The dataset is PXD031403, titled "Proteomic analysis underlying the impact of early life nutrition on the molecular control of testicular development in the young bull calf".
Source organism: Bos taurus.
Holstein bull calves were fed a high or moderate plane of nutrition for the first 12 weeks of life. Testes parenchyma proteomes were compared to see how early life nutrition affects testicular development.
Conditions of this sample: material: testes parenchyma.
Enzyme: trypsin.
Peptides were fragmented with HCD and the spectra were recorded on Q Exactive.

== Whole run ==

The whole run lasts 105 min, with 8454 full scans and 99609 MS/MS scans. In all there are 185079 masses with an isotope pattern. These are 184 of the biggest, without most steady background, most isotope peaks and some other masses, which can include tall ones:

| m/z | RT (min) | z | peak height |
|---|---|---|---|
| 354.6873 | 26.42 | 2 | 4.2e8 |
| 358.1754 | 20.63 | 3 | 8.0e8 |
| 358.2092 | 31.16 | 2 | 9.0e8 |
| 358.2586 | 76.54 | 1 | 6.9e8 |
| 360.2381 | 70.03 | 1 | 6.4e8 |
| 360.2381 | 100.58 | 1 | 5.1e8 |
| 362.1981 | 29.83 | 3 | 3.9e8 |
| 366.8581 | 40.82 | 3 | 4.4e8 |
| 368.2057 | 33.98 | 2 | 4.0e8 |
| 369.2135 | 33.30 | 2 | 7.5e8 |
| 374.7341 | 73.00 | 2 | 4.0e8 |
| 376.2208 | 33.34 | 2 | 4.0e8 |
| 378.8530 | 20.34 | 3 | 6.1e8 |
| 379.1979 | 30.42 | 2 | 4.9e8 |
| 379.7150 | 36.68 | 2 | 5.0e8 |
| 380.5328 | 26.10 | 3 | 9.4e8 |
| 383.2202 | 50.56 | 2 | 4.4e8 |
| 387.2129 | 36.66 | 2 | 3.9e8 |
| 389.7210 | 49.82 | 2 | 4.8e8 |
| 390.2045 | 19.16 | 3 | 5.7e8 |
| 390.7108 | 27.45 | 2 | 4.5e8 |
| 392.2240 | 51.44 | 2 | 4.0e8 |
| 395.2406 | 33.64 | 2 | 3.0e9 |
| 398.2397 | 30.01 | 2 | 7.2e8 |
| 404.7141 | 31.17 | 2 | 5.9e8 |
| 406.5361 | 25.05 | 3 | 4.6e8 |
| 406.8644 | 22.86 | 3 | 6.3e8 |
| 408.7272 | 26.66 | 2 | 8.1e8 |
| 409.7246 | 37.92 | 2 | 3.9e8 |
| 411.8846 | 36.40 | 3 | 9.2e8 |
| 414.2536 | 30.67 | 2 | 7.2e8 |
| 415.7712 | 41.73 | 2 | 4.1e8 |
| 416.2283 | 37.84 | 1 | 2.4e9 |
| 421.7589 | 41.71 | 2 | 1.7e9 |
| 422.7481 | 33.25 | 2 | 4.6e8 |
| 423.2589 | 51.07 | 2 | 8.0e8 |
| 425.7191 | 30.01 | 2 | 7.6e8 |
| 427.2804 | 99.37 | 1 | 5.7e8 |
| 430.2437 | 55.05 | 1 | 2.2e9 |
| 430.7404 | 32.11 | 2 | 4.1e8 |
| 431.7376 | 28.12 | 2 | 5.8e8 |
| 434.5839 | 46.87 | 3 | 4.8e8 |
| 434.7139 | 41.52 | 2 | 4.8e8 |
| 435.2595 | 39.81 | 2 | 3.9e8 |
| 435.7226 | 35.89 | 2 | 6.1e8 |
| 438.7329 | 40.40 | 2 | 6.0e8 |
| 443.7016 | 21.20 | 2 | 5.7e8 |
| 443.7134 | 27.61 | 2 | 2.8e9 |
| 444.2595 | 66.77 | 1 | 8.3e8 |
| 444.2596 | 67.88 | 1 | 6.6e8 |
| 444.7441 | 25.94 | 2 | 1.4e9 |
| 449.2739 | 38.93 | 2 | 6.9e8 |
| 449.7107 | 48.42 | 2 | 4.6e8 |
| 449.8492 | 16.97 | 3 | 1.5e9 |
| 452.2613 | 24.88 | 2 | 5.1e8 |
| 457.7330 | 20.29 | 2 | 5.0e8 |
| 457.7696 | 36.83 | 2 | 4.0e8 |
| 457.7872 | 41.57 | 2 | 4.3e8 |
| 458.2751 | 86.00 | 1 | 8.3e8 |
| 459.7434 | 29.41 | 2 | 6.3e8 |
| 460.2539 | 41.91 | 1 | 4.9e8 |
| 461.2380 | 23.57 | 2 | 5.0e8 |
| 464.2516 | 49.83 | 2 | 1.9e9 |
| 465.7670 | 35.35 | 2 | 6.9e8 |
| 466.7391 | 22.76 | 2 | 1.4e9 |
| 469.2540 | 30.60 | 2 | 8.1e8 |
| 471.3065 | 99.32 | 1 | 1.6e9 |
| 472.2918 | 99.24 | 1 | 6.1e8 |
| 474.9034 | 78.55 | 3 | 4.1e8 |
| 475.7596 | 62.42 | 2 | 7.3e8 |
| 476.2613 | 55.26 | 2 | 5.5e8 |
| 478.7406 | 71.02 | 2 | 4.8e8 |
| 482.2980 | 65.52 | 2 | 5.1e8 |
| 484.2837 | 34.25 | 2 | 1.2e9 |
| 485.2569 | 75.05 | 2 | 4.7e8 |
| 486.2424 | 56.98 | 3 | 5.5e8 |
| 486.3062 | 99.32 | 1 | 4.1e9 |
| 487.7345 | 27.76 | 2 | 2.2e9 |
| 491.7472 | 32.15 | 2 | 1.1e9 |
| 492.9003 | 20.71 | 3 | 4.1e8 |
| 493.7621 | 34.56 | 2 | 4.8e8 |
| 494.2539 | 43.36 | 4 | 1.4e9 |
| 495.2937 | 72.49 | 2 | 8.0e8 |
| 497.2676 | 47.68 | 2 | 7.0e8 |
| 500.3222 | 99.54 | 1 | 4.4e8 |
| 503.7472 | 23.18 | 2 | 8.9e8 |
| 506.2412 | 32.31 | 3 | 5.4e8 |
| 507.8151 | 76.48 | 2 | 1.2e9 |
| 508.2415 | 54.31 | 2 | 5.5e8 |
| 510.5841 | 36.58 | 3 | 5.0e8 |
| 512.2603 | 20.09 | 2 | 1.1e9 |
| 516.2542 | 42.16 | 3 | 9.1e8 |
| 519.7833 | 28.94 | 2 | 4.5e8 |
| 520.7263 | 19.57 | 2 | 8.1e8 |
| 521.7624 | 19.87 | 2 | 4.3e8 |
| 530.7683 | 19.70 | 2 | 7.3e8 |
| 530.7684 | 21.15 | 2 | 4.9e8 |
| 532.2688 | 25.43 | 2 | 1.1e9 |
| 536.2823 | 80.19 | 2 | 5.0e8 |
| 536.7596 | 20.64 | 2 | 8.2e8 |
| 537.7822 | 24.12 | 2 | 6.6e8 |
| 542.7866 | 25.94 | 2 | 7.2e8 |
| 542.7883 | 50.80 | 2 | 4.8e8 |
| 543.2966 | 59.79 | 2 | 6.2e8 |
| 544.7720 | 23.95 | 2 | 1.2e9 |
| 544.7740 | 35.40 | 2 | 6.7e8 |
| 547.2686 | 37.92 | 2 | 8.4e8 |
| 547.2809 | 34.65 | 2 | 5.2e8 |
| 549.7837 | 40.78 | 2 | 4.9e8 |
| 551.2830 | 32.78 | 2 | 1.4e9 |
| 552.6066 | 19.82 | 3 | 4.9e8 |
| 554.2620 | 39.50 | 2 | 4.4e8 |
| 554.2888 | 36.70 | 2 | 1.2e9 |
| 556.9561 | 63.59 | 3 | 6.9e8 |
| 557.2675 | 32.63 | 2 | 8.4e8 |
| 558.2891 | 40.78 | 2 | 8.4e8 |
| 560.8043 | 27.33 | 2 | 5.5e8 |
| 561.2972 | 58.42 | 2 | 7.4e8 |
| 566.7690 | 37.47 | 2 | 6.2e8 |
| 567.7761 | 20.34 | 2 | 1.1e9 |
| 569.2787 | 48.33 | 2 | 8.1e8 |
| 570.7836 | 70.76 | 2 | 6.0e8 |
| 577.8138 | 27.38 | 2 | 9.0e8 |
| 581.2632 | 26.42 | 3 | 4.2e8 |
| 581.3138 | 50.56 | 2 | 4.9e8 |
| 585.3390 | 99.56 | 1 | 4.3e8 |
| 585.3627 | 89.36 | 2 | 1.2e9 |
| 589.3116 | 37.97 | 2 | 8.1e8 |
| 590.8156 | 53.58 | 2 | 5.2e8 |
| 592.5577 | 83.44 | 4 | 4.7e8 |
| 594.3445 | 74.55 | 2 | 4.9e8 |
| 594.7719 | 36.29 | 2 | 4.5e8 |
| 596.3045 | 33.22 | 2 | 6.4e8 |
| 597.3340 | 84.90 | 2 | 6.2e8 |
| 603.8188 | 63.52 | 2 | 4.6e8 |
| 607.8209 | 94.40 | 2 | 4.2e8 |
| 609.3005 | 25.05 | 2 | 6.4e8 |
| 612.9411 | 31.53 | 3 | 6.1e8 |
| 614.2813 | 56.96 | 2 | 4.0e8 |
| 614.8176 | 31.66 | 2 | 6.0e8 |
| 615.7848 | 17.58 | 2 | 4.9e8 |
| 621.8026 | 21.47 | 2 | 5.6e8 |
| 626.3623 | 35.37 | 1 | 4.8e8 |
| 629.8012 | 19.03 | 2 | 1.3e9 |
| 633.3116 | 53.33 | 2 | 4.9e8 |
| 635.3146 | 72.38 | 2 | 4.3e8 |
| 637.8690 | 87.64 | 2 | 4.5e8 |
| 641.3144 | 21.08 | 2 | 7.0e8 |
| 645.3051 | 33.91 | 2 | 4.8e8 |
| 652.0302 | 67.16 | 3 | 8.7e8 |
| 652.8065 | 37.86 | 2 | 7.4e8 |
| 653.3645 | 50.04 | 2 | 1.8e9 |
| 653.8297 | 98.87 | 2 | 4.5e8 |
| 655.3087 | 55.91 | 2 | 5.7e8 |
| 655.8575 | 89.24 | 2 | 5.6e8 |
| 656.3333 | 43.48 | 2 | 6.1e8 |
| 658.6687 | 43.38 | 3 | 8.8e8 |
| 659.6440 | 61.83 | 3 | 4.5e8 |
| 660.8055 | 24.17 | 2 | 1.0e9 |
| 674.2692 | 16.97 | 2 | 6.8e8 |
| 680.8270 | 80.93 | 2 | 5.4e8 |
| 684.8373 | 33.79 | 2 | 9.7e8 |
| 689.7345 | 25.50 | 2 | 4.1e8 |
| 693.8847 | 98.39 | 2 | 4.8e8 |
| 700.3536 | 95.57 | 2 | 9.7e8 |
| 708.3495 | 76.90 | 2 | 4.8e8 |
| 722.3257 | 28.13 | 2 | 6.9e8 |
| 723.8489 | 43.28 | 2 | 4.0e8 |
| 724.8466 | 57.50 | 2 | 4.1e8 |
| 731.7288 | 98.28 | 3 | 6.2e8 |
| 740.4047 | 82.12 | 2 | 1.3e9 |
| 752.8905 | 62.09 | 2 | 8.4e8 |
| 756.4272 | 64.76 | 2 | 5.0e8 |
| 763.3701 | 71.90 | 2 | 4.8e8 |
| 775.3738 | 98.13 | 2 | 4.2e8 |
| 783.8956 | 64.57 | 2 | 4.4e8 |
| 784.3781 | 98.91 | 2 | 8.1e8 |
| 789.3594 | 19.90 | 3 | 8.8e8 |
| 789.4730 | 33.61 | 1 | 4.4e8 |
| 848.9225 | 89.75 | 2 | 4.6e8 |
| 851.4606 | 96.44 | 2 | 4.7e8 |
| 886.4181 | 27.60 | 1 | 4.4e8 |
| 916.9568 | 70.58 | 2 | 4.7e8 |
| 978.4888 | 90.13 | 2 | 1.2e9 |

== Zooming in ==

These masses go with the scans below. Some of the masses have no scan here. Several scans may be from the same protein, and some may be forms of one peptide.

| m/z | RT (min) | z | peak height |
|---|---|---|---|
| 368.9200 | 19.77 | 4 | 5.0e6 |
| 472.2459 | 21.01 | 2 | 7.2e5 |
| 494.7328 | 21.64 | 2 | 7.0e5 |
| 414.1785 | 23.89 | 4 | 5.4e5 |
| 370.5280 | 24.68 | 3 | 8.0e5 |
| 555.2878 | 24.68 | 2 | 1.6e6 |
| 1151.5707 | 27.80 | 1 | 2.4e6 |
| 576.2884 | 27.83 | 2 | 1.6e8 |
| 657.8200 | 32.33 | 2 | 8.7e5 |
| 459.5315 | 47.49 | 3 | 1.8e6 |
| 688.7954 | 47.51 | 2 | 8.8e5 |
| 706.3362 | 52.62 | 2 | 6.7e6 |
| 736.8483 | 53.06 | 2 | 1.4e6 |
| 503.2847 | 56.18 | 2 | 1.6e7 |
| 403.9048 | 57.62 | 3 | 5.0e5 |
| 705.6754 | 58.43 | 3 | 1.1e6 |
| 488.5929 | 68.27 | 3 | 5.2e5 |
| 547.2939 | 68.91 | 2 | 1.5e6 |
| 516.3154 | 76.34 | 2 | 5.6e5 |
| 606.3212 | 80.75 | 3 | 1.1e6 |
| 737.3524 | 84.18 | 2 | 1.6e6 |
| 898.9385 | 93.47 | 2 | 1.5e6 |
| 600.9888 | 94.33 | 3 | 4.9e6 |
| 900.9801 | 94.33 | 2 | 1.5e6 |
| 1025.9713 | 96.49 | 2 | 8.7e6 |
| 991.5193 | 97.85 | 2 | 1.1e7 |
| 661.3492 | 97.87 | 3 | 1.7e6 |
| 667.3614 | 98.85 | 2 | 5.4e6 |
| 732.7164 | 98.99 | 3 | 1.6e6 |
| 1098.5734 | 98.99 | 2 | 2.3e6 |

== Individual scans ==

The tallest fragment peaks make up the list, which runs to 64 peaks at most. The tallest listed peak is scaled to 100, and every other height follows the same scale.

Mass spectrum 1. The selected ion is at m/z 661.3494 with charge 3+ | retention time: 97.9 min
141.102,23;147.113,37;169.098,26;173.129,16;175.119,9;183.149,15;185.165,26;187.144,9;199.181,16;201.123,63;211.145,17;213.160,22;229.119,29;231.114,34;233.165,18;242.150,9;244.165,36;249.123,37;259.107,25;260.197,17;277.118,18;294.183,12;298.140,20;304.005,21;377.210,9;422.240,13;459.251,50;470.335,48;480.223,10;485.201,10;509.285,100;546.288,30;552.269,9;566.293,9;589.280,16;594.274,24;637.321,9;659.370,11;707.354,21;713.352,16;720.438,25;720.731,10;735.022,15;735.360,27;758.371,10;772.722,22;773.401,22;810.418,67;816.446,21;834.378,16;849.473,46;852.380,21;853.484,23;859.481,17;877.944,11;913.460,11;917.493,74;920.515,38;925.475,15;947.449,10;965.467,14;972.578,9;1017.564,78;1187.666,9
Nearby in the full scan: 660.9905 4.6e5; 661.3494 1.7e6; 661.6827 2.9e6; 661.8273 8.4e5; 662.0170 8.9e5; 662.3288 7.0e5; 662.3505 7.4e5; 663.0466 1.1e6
Best match: DLGQFYAGLPAESYPIIK
Match probability: 99%
From: EPM2A interacting protein 1 (EPM2AIP1, A0AAA9T2N9)
Identified fragments: [(147.11, "y1"), (187.14, "y3++"), (201.12, "a2"), (229.12, "b2"), (242.15, "internal-AGL"), (260.20, "y2"), (298.14, "internal-PAE"), (470.34, "y4"), (509.29, "y9++"), (720.44, "y6"), (834.38, "b8-H2O"), (849.47, "y7"), (920.52, "y8"), (965.47, "b9"), (1017.56, "y9"), (1187.67, "y11")]

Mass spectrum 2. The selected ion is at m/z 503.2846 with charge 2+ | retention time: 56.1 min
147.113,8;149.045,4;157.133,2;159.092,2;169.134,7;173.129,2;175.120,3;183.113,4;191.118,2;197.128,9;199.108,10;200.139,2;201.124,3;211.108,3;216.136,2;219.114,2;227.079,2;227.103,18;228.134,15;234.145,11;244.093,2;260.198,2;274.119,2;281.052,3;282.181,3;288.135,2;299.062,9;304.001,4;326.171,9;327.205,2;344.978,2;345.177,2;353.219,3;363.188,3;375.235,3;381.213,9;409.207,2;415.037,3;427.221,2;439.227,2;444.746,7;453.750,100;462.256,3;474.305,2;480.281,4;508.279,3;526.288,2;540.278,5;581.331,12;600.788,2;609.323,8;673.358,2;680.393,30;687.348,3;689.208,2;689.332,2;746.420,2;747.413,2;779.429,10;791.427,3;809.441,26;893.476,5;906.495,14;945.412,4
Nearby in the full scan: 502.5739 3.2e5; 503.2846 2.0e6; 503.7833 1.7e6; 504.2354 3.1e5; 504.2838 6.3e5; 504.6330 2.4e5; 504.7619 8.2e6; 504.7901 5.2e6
Best match: VPEVTVFSK
Match probability: 99%
From: a variant or close relative of DQA protein (DQA, Q95109)
Identified fragments: [(147.11, "y1"), (169.13, "a2"), (173.13, "internal-VT-CO"), (183.11, "internal-VT-H2O"), (197.13, "b2"), (199.11, "internal-PE-CO"), (201.12, "internal-VT"), (216.14, "y2-H2O"), (227.10, "internal-PE"), (234.15, "y2"), (326.17, "b3"), (381.21, "y3"), (427.22, "internal-PEVT"), (444.75, "y8-H2O++"), (453.75, "y8++"), (480.28, "y4"), (508.28, "b5-H2O"), (526.29, "b5"), (581.33, "y5"), (673.36, "internal-PEVTVF"), (680.39, "y6"), (791.43, "y7-H2O"), (809.44, "y7"), (906.50, "y8")]
Looks chimeric with: LNVAFVESK (2+, m/z 503.78): b2 228.13, b3 327.21, y3 363.19, y4 462.26, y5 609.32, y7 779.43, y8 893.48

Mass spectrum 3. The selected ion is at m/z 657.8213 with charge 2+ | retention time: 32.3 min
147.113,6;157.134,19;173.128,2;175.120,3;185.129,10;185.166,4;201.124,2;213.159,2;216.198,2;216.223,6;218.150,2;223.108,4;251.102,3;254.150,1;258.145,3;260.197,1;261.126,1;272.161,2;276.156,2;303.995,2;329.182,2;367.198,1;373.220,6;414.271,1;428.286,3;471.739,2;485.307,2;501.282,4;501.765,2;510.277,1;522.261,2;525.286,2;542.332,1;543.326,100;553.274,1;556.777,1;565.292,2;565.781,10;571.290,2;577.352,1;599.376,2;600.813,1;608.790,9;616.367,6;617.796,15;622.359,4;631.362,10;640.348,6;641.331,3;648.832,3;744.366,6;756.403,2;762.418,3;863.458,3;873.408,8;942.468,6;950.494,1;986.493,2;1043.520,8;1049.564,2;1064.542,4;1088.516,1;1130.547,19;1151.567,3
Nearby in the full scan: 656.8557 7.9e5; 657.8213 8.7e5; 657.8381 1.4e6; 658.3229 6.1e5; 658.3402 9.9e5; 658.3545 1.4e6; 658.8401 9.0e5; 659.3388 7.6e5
Best match: YSGGSTGYNPALK
Match probability: 90%
From: Ig-like domain-containing protein (A0AAA9SHI3)
Identified fragments: [(147.11, "y1"), (223.11, "a2"), (251.10, "b2"), (260.20, "y2"), (428.29, "y4"), (542.33, "y5"), (762.42, "y7"), (863.46, "y8"), (950.49, "y9"), (1064.54, "y11"), (1151.57, "y12")]

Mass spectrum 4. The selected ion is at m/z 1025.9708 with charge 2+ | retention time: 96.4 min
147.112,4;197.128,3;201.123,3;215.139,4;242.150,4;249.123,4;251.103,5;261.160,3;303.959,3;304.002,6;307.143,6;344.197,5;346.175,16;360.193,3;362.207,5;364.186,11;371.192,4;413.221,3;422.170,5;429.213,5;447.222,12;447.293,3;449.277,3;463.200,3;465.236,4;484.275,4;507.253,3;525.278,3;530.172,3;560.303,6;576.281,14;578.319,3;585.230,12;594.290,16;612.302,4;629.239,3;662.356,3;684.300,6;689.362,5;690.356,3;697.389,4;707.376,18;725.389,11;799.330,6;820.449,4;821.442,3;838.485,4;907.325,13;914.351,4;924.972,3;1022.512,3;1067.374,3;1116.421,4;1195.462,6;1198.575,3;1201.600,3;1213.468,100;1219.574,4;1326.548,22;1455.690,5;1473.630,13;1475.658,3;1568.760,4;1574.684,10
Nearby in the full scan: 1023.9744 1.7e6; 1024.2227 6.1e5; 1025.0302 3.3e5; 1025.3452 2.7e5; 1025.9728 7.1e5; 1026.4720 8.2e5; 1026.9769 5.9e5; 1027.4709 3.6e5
Best match: ISYLTFLPSDDDVYDC(cam)K
Match probability: 99%
From: DQA protein (DQA, Q95109)
Identified fragments: [(147.11, "y1"), (197.13, "internal-LT-H2O"), (201.12, "b2"), (215.14, "internal-LT"), (249.12, "internal-TF"), (251.10, "internal-SY"), (261.16, "internal-FL"), (307.14, "y2"), (344.20, "internal-LTF-H2O"), (346.18, "b3-H2O"), (362.21, "internal-LTF"), (364.19, "b3"), (422.17, "y3"), (465.24, "internal-SYLT"), (530.17, "internal-PSDDD"), (560.30, "b5-H2O"), (578.32, "b5"), (585.23, "y4"), (629.24, "internal-PSDDDV"), (684.30, "y5"), (697.39, "a6"), (707.38, "b6-H2O"), (725.39, "b6"), (799.33, "y6"), (820.45, "b7-H2O"), (914.35, "y7"), (1116.42, "y9"), (1195.46, "y10-H2O"), (1213.47, "y10"), (1326.55, "y11"), (1473.63, "y12"), (1574.68, "y13")]

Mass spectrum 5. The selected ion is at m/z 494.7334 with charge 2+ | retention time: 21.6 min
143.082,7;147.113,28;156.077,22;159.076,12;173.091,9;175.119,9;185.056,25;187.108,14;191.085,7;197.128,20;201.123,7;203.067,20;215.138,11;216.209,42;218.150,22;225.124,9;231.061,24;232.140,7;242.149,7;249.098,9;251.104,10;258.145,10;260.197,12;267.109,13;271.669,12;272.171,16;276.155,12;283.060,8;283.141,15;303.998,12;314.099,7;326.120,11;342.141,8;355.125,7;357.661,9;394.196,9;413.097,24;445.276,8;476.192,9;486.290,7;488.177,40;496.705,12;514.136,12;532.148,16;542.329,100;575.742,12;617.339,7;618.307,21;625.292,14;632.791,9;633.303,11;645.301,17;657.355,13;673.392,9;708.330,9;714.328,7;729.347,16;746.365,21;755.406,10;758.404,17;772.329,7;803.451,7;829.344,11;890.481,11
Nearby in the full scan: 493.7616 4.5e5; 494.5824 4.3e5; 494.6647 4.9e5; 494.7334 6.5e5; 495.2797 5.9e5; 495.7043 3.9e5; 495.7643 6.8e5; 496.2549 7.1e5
Best match: DDTDPGQLK
Match probability: 99%
From: Origin recognition complex subunit 5 (ORC5, A0AAA9TQ43)
Identified fragments: [(147.11, "y1"), (203.07, "a2"), (231.06, "b2"), (260.20, "y2"), (271.67, "y5++"), (283.14, "internal-PGQ"), (314.10, "b3-H2O"), (445.28, "y4"), (542.33, "y5"), (657.36, "y6"), (758.40, "y7")]

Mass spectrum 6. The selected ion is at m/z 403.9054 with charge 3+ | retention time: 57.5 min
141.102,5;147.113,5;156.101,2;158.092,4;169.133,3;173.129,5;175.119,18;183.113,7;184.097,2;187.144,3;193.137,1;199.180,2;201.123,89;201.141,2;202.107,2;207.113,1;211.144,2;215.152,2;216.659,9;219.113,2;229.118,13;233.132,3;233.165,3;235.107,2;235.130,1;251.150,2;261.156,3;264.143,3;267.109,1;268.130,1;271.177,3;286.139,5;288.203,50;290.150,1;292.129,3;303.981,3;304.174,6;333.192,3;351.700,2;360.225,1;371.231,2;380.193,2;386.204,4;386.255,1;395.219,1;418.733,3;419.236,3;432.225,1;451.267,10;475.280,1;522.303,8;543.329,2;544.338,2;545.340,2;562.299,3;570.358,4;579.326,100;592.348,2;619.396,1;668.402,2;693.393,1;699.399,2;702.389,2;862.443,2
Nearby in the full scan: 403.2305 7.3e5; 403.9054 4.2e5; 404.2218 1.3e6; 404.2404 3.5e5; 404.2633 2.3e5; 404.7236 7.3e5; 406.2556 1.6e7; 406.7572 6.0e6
Best match: FLLHEPIVNK
Match probability: 90%
From: Pescadillo homolog (PES1, E1BM72)
Identified fragments: [(147.11, "y1"), (233.17, "a2"), (261.16, "b2"), (360.23, "y3"), (418.73, "y7++"), (419.24, "y7++ 13C"), (475.28, "b8++"), (570.36, "y5"), (699.40, "y6")]
Looks chimeric with: DLGAYLR (2+, m/z 404.22): y1 175.12, b2 229.12, b3 286.14, y2 288.20, y3 451.27, y4 522.30, y5 579.33

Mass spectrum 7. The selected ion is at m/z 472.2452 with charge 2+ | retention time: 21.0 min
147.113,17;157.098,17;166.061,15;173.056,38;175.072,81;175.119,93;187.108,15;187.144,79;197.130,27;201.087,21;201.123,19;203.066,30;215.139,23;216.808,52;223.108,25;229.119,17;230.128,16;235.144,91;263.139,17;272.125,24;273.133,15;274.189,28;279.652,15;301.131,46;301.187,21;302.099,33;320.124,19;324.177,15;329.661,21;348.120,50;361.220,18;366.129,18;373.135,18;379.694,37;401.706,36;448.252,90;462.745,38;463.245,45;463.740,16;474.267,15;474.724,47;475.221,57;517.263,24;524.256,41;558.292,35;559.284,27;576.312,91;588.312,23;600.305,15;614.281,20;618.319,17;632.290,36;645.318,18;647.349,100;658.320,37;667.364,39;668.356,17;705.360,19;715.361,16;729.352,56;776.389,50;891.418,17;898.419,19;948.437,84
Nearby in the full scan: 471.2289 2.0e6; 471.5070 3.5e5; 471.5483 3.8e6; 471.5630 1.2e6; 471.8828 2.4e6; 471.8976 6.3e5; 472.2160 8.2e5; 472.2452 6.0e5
Best match: LTAPEEQR
Match probability: 85%
From: Pescadillo homolog (PES1, E1BM72)
Identified fragments: [(175.12, "y1"), (187.14, "a2"), (197.13, "b2-H2O"), (215.14, "b2"), (329.66, "y5++"), (463.25, "parent-H2O++"), (658.32, "y5"), (729.35, "y6")]

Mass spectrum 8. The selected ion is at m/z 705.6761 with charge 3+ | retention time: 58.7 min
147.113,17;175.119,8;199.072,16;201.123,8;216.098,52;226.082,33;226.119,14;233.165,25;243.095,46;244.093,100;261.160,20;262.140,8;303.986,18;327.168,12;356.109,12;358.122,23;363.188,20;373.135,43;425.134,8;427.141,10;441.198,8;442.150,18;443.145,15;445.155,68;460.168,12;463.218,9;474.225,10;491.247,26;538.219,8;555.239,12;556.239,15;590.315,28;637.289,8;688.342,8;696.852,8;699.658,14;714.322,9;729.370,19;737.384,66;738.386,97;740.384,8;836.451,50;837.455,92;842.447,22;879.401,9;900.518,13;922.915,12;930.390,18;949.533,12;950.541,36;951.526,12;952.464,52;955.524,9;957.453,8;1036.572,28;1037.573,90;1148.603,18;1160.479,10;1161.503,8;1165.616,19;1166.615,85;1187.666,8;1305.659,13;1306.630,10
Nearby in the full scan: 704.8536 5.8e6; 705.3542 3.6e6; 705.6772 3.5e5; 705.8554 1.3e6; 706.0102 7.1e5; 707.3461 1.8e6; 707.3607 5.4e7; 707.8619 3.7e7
Best match: RPEFQALLTESESEHGER
Match probability: 90%
From: EPM2A interacting protein 1 (EPM2AIP1, A0AAA9T2N9)
Identified fragments: [(175.12, "y1"), (637.29, "y11++"), (714.32, "y6"), (729.37, "b6"), (842.45, "b7"), (922.92, "y16-NH3++"), (930.39, "y8"), (955.52, "b8"), (1160.48, "y10")]

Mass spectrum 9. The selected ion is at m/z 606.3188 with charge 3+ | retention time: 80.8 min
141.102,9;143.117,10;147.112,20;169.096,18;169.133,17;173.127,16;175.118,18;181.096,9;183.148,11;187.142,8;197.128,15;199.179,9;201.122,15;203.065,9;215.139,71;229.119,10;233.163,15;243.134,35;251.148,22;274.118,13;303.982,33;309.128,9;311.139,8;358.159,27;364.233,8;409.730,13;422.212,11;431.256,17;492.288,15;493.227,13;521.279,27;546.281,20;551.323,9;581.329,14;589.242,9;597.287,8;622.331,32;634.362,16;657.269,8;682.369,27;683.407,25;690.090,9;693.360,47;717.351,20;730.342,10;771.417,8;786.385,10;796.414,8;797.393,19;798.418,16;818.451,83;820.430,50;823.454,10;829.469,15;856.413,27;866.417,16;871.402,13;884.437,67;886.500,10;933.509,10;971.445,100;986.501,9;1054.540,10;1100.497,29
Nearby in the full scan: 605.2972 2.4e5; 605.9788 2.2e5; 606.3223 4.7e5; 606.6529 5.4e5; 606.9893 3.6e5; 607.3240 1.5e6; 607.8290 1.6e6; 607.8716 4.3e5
Best match: NGHLVIEGISDTSFLSK
Match probability: 99%
From: DQA protein (DQA, Q95109)
Identified fragments: [(147.11, "y1"), (309.13, "b3"), (422.21, "b4"), (521.28, "b5"), (581.33, "y5"), (634.36, "b6"), (682.37, "y6"), (797.39, "y7"), (820.43, "b8"), (823.45, "y15++"), (866.42, "y8-H2O"), (884.44, "y8"), (933.51, "b9"), (1054.54, "y10")]

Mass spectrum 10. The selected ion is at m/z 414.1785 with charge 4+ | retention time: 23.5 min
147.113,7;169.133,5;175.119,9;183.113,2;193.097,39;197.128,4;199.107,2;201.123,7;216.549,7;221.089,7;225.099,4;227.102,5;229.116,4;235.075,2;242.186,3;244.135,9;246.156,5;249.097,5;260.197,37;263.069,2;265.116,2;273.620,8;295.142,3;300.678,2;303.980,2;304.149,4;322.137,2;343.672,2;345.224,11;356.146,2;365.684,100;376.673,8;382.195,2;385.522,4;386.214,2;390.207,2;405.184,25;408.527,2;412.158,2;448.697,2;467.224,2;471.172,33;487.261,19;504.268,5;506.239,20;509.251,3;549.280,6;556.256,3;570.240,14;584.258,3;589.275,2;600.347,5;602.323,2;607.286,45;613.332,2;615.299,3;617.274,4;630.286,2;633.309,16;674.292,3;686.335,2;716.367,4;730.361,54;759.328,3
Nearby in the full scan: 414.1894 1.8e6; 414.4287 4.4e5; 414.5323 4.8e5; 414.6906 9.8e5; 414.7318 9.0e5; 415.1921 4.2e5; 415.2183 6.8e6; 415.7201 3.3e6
Best match: QHYEAEHEYYER
Match probability: 90%
From: EPM2A interacting protein 1 (EPM2AIP1, A0AAA9T2N9)
Identified fragments: [(175.12, "y1"), (249.10, "b2-NH3"), (412.16, "b3-NH3"), (448.70, "y6++"), (467.22, "y3"), (630.29, "y4"), (759.33, "y5")]

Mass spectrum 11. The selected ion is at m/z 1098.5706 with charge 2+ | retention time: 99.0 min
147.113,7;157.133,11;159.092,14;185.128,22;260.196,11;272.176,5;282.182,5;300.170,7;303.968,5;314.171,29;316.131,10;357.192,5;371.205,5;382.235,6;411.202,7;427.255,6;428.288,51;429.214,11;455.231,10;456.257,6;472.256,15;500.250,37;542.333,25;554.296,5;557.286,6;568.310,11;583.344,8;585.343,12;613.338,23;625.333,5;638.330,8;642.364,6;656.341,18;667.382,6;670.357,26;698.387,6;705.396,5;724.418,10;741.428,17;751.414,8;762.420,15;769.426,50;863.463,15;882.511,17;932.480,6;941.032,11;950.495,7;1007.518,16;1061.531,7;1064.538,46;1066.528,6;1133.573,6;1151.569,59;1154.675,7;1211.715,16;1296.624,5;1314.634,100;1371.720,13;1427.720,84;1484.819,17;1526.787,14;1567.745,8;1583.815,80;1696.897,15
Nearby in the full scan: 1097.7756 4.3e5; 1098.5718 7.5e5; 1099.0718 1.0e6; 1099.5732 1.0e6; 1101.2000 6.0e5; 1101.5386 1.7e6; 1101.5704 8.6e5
Relative to scan 3, the neutral mass is about 881.50 Da heavier. Recurring here: that scan's y2, y4, y5, y7, y8, y9, y11 and y12.
Best match: ALEWLGVIYSGGSTGYNPALK
Match probability: 99%
From: Ig-like domain-containing protein (A0AAA9SHI3)
Identified fragments: [(147.11, "y1"), (157.13, "a2"), (159.09, "W immonium"), (185.13, "b2"), (260.20, "y2"), (272.18, "internal-WL-CO"), (282.18, "internal-PAL"), (300.17, "internal-WL"), (314.17, "b3"), (316.13, "internal-EW"), (357.19, "internal-WLG"), (411.20, "internal-LEW-H2O"), (428.29, "y4"), (429.21, "internal-LEW"), (472.26, "a4"), (500.25, "b4"), (542.33, "y5"), (585.34, "a5"), (613.34, "b5"), (642.36, "a6"), (670.36, "b6"), (705.40, "y6"), (741.43, "a7"), (751.41, "b7-H2O"), (762.42, "y7"), (769.43, "b7"), (863.46, "y8"), (882.51, "b8"), (932.48, "y9-H2O"), (950.50, "y9"), (1007.52, "y10"), (1064.54, "y11"), (1151.57, "y12"), (1296.62, "y13-H2O"), (1314.63, "y13"), (1427.72, "y14"), (1526.79, "y15"), (1583.82, "y16"), (1696.90, "y17")]

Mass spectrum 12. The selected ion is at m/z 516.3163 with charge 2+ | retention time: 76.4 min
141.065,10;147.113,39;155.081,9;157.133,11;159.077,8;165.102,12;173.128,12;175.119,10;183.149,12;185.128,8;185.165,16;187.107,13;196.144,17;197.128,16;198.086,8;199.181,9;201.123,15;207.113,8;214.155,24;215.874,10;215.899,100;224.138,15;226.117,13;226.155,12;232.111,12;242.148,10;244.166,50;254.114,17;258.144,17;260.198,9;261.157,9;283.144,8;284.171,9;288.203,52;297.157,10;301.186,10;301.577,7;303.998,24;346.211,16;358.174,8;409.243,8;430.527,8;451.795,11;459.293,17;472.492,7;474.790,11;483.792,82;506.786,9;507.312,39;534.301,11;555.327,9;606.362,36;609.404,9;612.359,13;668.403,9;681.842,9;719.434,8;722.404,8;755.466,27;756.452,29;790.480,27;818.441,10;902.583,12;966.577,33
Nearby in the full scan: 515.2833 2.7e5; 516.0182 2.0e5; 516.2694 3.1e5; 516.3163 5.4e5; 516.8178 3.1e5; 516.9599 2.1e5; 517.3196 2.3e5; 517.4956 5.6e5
Best match: QLALFLAQK
Match probability: 99%
From: Phosphatidylserine lipase ABHD16A (ABHD16A, Q1JPD2)
Identified fragments: [(147.11, "y1"), (214.16, "a2"), (224.14, "b2-H2O"), (242.15, "b2"), (258.14, "y2-NH3"), (346.21, "y3"), (409.24, "b4-NH3"), (459.29, "y4"), (507.31, "parent-H2O++"), (555.33, "b5-H2O"), (606.36, "y5"), (668.40, "b6-H2O"), (719.43, "y6"), (790.48, "y7")]

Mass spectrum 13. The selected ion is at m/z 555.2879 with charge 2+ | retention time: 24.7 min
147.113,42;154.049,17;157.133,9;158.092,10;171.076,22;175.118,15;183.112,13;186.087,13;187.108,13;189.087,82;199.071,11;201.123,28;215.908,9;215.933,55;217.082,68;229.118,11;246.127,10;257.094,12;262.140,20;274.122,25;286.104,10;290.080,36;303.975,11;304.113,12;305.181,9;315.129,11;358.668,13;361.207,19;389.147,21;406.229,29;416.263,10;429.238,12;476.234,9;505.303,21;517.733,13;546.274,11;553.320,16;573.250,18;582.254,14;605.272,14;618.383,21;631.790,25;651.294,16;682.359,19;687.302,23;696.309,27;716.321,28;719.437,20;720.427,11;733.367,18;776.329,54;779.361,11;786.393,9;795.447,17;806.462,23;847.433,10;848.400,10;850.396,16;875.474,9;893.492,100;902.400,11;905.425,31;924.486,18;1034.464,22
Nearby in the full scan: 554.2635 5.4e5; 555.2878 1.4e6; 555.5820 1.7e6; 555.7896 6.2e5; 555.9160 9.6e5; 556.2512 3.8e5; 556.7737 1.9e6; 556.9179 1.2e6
Best match: SESSTLVTASK
Match probability: 99%
From: WD repeat-containing protein 75 (WDR75, A0A3Q1MDP7)
Identified fragments: [(147.11, "y1"), (189.09, "a2"), (199.07, "b2-H2O"), (217.08, "b2"), (286.10, "b3-H2O"), (304.11, "b3"), (305.18, "y3"), (406.23, "y4"), (505.30, "y5"), (605.27, "b6"), (618.38, "y6"), (806.46, "y8"), (893.49, "y9")]
Looks chimeric with: LC(cam)EVEEGDKEDVDK (3+, m/z 555.58): y2 262.14, b2 274.12, y3 361.21, y4 476.23, y6 733.37, y7 848.40, y8 905.43, y9 1034.46

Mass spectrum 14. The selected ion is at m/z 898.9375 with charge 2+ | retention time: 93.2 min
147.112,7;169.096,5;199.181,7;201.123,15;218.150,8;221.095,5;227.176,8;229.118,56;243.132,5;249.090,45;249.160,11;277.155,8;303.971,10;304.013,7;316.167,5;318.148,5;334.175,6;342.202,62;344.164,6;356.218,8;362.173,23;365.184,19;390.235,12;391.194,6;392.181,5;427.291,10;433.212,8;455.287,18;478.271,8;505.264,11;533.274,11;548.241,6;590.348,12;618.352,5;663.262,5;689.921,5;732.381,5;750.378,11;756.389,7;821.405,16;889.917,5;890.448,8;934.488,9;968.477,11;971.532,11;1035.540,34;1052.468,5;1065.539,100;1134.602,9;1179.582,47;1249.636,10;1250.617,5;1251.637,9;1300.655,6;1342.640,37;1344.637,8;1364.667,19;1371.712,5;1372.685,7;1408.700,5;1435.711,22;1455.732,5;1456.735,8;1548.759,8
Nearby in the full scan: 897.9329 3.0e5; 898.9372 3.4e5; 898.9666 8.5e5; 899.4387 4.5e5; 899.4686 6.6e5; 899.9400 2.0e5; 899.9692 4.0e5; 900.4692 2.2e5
Best match: M(ox)TLADDVTLDDLIM(ox)AK
Match probability: 99%
From: 26S proteasome regulatory subunit 4 (PSMC1, A4FUZ3)
Identified fragments: [(147.11, "y1"), (201.12, "y2-NH3"), (218.15, "y2"), (221.10, "a2"), (249.09, "b2"), (334.18, "a3"), (344.16, "b3-H2O"), (362.17, "b3"), (365.18, "y3"), (433.21, "b4"), (478.27, "y4"), (548.24, "b5"), (663.26, "b6"), (821.41, "y7"), (889.92, "parent-H2O++"), (934.49, "y8"), (971.53, "y9-CH4SO"), (1035.54, "y9"), (1134.60, "y10"), (1249.64, "y11"), (1300.66, "y12-CH4SO"), (1364.67, "y12"), (1435.71, "y13"), (1548.76, "y14")]
Looks chimeric with: VELLYNPAFC(cam)SLATAK (2+, m/z 898.97): b2 229.12, b3 342.20, y4 390.24, b4 455.29, y6 590.35, b5 618.35, y7 750.38, y10 1065.54, y11 1179.58, y12 1342.64, y13 1455.73

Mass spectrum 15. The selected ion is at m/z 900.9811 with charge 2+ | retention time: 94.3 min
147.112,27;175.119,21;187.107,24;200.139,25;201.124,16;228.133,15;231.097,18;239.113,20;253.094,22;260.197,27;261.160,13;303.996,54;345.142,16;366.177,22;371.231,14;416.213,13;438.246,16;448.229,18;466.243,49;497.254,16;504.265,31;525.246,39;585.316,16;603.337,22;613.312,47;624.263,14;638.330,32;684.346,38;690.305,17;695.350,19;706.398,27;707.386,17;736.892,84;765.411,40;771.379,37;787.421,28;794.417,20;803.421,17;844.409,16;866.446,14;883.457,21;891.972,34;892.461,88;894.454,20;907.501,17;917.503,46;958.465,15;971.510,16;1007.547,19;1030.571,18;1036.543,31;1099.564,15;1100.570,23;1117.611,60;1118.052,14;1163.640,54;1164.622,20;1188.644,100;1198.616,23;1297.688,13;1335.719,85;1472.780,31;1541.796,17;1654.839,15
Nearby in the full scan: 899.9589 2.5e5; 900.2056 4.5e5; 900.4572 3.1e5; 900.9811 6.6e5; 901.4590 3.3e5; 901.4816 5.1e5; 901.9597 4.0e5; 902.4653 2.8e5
Best match: NLTHFASLSQVVDELK
Match probability: 99%
From: EPM2A interacting protein 1 (EPM2AIP1, A0AAA9T2N9)
Identified fragments: [(147.11, "y1"), (200.14, "a2"), (201.12, "internal-SL"), (228.13, "b2"), (239.11, "internal-TH"), (260.20, "y2"), (371.23, "y3-H2O"), (416.21, "internal-SLSQ"), (438.25, "a4"), (448.23, "b4-H2O"), (466.24, "b4"), (504.27, "y4"), (585.32, "y5-H2O"), (603.34, "y5"), (613.31, "b5"), (684.35, "b6"), (736.89, "y13++"), (771.38, "b7"), (787.42, "y14++"), (866.45, "b8-H2O"), (891.97, "parent-H2O++"), (892.46, "parent-NH3++"), (917.50, "y8"), (971.51, "b9"), (1030.57, "y9"), (1099.56, "b10"), (1100.57, "y10-NH3"), (1117.61, "y10"), (1188.64, "y11"), (1198.62, "b11"), (1297.69, "b12"), (1335.72, "y12"), (1472.78, "y13"), (1654.84, "b15")]

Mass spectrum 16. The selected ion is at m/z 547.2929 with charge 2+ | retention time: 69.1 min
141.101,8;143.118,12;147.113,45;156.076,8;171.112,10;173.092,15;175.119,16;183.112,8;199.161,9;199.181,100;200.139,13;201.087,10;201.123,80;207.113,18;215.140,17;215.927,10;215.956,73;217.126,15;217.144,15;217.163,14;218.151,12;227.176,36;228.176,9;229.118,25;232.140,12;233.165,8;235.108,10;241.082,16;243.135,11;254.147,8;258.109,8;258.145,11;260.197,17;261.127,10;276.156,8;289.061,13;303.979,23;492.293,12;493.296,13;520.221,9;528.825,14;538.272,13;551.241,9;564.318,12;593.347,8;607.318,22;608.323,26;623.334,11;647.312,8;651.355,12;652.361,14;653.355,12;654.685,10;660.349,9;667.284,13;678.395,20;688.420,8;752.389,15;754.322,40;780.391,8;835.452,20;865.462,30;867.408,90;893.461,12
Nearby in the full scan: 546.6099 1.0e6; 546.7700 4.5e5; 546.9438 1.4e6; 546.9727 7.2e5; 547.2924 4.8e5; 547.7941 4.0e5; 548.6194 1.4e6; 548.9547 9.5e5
Best match: LILSFDEEK
Match probability: 99%
From: Nucleolar protein 12 (NOL12, Q2KIV0)
Identified fragments: [(147.11, "y1"), (199.18, "a2"), (227.18, "b2"), (258.15, "y2-H2O"), (276.16, "y2"), (520.22, "y4"), (667.28, "y5"), (754.32, "y6"), (867.41, "y7")]

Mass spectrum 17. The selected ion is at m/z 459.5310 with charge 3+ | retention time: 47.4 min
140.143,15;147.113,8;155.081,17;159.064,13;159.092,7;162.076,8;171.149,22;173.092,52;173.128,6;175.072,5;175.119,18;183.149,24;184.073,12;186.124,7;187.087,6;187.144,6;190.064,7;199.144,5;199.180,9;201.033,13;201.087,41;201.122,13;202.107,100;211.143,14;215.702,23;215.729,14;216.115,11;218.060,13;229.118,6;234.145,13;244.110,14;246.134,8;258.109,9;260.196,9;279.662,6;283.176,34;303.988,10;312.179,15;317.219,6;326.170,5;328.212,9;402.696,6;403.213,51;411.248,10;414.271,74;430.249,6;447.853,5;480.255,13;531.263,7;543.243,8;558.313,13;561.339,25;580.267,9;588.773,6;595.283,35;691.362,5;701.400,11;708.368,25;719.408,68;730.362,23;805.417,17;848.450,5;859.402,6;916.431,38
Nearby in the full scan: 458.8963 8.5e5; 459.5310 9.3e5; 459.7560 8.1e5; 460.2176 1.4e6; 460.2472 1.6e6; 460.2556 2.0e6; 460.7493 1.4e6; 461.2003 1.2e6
Best match: GC(cam)GWGEGDFVHR
Match probability: 99%
From: EPM2A interacting protein 1 (EPM2AIP1, A0AAA9T2N9)
Identified fragments: [(159.09, "W immonium"), (175.12, "y1"), (190.06, "a2"), (218.06, "b2"), (279.66, "y4++"), (312.18, "y2"), (411.25, "y3"), (543.24, "y9-NH3++"), (558.31, "y4"), (580.27, "y10++"), (730.36, "y6"), (859.40, "y7"), (916.43, "y8")]

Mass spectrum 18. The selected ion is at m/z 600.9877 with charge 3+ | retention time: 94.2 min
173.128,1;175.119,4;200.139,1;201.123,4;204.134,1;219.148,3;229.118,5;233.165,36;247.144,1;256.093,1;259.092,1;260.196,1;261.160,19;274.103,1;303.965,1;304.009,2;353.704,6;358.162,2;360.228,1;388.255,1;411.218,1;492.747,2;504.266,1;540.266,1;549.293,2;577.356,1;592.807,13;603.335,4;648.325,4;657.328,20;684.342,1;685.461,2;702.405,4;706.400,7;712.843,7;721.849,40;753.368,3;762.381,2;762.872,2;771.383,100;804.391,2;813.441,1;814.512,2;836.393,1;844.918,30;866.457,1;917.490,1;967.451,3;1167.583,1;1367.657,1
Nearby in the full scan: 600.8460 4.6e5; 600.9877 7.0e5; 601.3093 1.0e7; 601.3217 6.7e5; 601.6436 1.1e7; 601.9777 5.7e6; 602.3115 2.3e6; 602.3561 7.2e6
Same neutral mass as scan 15, at another charge and at about the same time. The peaks in common include that scan's b6, b7, y2, y4, y5 and y8.
Best match: NLTHFASLSQVVDELK
Match probability: 90%
From: EPM2A interacting protein 1 (EPM2AIP1, A0AAA9T2N9)
Identified fragments: [(200.14, "a2"), (260.20, "y2"), (358.16, "internal-DEL"), (504.27, "y4"), (603.34, "y5"), (684.34, "b6"), (702.41, "y6"), (753.37, "b7-H2O"), (762.38, "b14-H2O++"), (762.87, "b14-NH3++"), (771.38, "b7"), (813.44, "y7-NH3"), (866.46, "b8-H2O"), (917.49, "y8")]

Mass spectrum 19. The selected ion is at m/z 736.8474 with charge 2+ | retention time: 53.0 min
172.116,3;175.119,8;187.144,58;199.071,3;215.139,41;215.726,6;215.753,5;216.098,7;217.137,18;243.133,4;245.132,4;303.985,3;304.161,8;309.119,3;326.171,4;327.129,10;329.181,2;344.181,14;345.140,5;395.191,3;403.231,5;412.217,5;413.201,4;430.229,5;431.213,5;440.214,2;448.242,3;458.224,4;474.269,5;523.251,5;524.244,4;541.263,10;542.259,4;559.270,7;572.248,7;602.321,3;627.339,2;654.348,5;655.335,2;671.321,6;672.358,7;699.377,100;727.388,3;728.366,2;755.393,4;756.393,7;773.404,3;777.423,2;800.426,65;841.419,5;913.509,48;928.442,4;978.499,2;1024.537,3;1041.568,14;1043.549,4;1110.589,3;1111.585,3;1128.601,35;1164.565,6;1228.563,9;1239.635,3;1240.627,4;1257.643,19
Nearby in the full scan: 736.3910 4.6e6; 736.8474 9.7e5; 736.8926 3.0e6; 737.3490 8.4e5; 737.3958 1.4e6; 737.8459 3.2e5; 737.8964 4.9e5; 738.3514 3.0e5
Best match: MIGENSGLVSYM(ox)R
Match probability: 90%
From: EPM2A interacting protein 1 (EPM2AIP1, A0AAA9T2N9)
Identified fragments: [(175.12, "y1"), (217.14, "a2"), (245.13, "b2"), (412.22, "y7-H2O++"), (572.25, "y4"), (671.32, "y5"), (777.42, "y7-CH4SO"), (841.42, "y7"), (928.44, "y8"), (978.50, "y9-CH4SO"), (1164.57, "y11-CH4SO"), (1228.56, "y11")]
Looks chimeric with: TLESQLTPQAVER (2+, m/z 736.39): b2 215.14, y2 304.16, b3 344.18, y3 403.23, b4 431.21, y4 474.27, b5 559.27, y5 602.32, b6 672.36, y6 699.38, b7 773.40, y7 800.43, y8 913.51, y9 1041.57, y10 1128.60, y11 1257.64

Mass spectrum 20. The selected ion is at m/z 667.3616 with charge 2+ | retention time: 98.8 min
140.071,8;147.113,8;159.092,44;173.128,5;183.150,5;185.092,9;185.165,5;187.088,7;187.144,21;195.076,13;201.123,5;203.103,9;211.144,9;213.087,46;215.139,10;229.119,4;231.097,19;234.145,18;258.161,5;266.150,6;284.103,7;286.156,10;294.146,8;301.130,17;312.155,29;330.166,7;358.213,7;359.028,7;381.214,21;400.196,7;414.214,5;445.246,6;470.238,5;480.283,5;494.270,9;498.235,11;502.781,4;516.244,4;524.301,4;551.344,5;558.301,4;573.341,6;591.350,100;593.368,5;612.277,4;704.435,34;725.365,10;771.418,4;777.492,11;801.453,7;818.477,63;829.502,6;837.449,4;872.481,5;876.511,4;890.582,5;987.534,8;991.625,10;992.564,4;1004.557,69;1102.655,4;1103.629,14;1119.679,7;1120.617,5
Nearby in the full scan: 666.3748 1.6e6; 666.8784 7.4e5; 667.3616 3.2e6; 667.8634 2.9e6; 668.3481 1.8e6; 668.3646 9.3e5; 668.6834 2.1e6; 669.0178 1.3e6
Best match: ETVWNLPLFSK
Match probability: 99%
From: a variant or close relative of DQA protein (DQA, Q95109)
Identified fragments: [(147.11, "y1"), (159.09, "W immonium"), (173.13, "internal-TV-CO"), (183.15, "internal-LP-CO"), (201.12, "internal-TV"), (203.10, "a2"), (211.14, "internal-LP"), (213.09, "b2-H2O"), (231.10, "b2"), (234.15, "y2"), (258.16, "internal-VW-CO"), (286.16, "internal-VW"), (301.13, "internal-WN"), (312.16, "b3-H2O"), (330.17, "b3"), (358.21, "internal-PLF"), (381.21, "y3"), (400.20, "internal-VWN"), (414.21, "internal-WNL"), (445.25, "internal-PLFS"), (494.27, "y8-NH3++"), (498.24, "b4-H2O"), (502.78, "y8++"), (516.24, "b4"), (573.34, "y5-H2O"), (591.35, "y5"), (612.28, "b5-H2O"), (704.44, "y6"), (725.37, "b6-H2O"), (801.45, "y7-NH3"), (818.48, "y7"), (987.53, "y8-NH3"), (1004.56, "y8"), (1103.63, "y9")]

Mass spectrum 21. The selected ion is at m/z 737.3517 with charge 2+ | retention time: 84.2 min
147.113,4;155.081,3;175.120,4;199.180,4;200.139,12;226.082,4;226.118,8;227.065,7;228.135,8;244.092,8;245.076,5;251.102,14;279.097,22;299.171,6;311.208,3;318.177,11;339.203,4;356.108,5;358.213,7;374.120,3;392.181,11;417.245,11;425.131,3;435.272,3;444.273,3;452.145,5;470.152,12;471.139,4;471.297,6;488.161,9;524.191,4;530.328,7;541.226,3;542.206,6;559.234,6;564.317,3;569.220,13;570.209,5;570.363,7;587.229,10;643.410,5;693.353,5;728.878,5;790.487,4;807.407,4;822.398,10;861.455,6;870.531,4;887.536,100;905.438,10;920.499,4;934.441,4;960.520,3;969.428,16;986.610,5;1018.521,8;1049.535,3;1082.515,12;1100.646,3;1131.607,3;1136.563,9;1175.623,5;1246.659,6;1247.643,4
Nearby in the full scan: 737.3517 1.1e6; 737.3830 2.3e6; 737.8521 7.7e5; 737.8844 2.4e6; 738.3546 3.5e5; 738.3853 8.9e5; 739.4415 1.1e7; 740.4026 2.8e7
Best match: DYLLM(ox)EEEFIR
Match probability: 99%
From: 26S proteasome regulatory subunit 4 (PSMC1, A4FUZ3)
Identified fragments: [(175.12, "y1"), (251.10, "a2"), (279.10, "b2"), (392.18, "b3"), (435.27, "y3"), (564.32, "y4"), (693.35, "y5"), (822.40, "y6"), (905.44, "y7-CH4SO"), (969.43, "y7"), (1018.52, "y8-CH4SO"), (1082.52, "y8"), (1131.61, "y9-CH4SO")]
Looks chimeric with: EDENVPFLLVGNK (2+, m/z 737.38): y1 147.11, b2 245.08, y3 318.18, b3 374.12, y4 417.25, b4 488.16, y5 530.33, b5 587.23, y6 643.41, y8 887.54, y10 1100.65

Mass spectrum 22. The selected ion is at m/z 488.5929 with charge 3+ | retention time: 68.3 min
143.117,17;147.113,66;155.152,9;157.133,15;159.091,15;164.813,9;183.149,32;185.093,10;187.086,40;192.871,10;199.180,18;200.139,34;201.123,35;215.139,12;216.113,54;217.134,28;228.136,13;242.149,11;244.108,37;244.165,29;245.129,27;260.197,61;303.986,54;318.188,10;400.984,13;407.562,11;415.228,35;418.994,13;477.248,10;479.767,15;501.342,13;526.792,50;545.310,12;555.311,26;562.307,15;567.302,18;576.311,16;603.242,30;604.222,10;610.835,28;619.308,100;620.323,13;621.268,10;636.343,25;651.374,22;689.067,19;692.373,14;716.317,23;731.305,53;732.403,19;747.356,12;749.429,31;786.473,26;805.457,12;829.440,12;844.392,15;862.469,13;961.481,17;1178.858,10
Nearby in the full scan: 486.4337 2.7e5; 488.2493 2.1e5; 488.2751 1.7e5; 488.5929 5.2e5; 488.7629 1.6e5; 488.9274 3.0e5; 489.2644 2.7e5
Best match: GWPAHEGDILQIK
Match probability: 99%
From: WD repeat-containing protein 81 (WDR81, A0A3S5ZPK5)
Identified fragments: [(147.11, "y1"), (159.09, "W immonium"), (216.11, "a2"), (244.11, "b2"), (260.20, "y2"), (407.56, "y11+++"), (501.34, "y4"), (526.79, "y9++"), (562.31, "y10++"), (610.84, "y11++"), (786.47, "y7")]

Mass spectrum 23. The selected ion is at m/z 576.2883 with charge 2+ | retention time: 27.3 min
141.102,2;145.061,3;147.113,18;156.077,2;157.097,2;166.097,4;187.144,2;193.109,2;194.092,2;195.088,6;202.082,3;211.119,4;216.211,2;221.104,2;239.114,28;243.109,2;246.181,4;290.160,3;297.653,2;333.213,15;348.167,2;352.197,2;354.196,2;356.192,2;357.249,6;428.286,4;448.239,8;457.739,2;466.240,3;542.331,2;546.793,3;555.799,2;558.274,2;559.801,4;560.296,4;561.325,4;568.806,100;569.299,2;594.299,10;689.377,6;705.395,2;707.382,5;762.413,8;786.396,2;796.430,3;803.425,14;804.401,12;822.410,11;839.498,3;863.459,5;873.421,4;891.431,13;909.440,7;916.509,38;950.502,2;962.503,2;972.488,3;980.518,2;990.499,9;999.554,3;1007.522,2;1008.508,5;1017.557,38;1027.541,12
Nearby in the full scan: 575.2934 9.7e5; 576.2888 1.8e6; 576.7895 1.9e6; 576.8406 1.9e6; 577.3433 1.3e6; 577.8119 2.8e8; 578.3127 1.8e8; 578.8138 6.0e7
Relative to scan 3, this peptide measures about 163.07 Da lighter. The peaks in common include that scan's y1, y4, y5, y7, y8 and y9.
Best match: SGGSTGYNPALK
Match probability: 90%
From: Ig-like domain-containing protein (A0AAA9SHI3)
Identified fragments: [(145.06, "b2"), (147.11, "y1"), (202.08, "b3"), (428.29, "y4"), (542.33, "y5"), (705.40, "y6"), (762.41, "y7"), (863.46, "y8"), (950.50, "y9"), (990.50, "y10-NH3"), (1007.52, "y10")]

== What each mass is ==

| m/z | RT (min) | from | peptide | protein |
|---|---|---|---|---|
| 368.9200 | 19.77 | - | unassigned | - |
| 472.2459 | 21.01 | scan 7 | LTAPEEQR | PES1 |
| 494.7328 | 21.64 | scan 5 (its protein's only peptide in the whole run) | DDTDPGQLK | ORC5 (rests on one peptide) |
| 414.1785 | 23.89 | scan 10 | QHYEAEHEYYER | EPM2AIP1 |
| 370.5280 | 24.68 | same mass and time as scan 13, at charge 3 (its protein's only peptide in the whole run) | SESSTLVTASK | WDR75 (rests on one peptide) |
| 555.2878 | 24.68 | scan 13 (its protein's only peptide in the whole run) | SESSTLVTASK | WDR75 (rests on one peptide) |
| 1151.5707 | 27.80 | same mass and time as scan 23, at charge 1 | SGGSTGYNPALK | Ig-like domain-containing protein (A0AAA9SHI3) |
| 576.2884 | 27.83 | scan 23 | SGGSTGYNPALK | Ig-like domain-containing protein (A0AAA9SHI3) |
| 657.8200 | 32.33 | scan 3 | YSGGSTGYNPALK | Ig-like domain-containing protein (A0AAA9SHI3) |
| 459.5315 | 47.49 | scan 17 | GC(cam)GWGEGDFVHR | EPM2AIP1 |
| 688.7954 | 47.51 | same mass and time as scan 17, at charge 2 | GC(cam)GWGEGDFVHR | EPM2AIP1 |
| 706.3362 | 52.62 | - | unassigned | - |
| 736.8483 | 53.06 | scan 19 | MIGENSGLVSYM(ox)R | EPM2AIP1 |
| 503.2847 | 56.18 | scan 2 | VPEVTVFSK | a variant or close relative of DQA |
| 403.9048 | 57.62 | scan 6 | FLLHEPIVNK | PES1 |
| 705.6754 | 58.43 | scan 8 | RPEFQALLTESESEHGER | EPM2AIP1 |
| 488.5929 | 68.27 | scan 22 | GWPAHEGDILQIK | WDR81 |
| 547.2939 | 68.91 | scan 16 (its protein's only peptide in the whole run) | LILSFDEEK | NOL12 (rests on one peptide) |
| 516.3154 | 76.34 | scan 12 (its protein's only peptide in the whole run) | QLALFLAQK | ABHD16A (rests on one peptide) |
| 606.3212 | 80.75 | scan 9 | NGHLVIEGISDTSFLSK | DQA |
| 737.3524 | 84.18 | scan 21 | DYLLM(ox)EEEFIR | PSMC1 |
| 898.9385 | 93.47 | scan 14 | M(ox)TLADDVTLDDLIM(ox)AK | PSMC1 |
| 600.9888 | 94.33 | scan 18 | NLTHFASLSQVVDELK | EPM2AIP1 |
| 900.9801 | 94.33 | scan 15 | NLTHFASLSQVVDELK | EPM2AIP1 |
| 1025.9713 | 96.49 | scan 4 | ISYLTFLPSDDDVYDC(cam)K | DQA |
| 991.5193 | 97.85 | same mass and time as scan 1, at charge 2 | DLGQFYAGLPAESYPIIK | EPM2AIP1 |
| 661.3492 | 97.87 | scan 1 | DLGQFYAGLPAESYPIIK | EPM2AIP1 |
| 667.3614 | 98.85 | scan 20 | ETVWNLPLFSK | a variant or close relative of DQA |
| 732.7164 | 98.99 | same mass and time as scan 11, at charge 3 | ALEWLGVIYSGGSTGYNPALK | Ig-like domain-containing protein (A0AAA9SHI3) |
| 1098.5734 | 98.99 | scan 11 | ALEWLGVIYSGGSTGYNPALK | Ig-like domain-containing protein (A0AAA9SHI3) |

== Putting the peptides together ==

- Scans 1, 8, 10, 15, 17, 18 and 19: 6 peptides of EPM2A interacting protein 1 (EPM2AIP1, A0AAA9T2N9). These scans cover residues 56-67, 113-124, 253-265, 316-333, 431-446 and 525-542 of its 608 residues.
- Scans 2, 4, 9 and 20: 4 peptides of DQA protein (DQA, Q95109) or of its close relatives.
- Scans 3, 11 and 23: 3 peptides of Ig-like domain-containing protein (A0AAA9SHI3). These scans cover residues 63-83 of its 205 residues.
- Scans 6 and 7: 2 peptides of Pescadillo homolog (PES1, E1BM72). These scans cover residues 72-81 and 526-533 of its 618 residues.
- Scans 14 and 21: 2 peptides of 26S proteasome regulatory subunit 4 (PSMC1, A4FUZ3). These scans cover residues 70-80 and 372-387 of its 440 residues.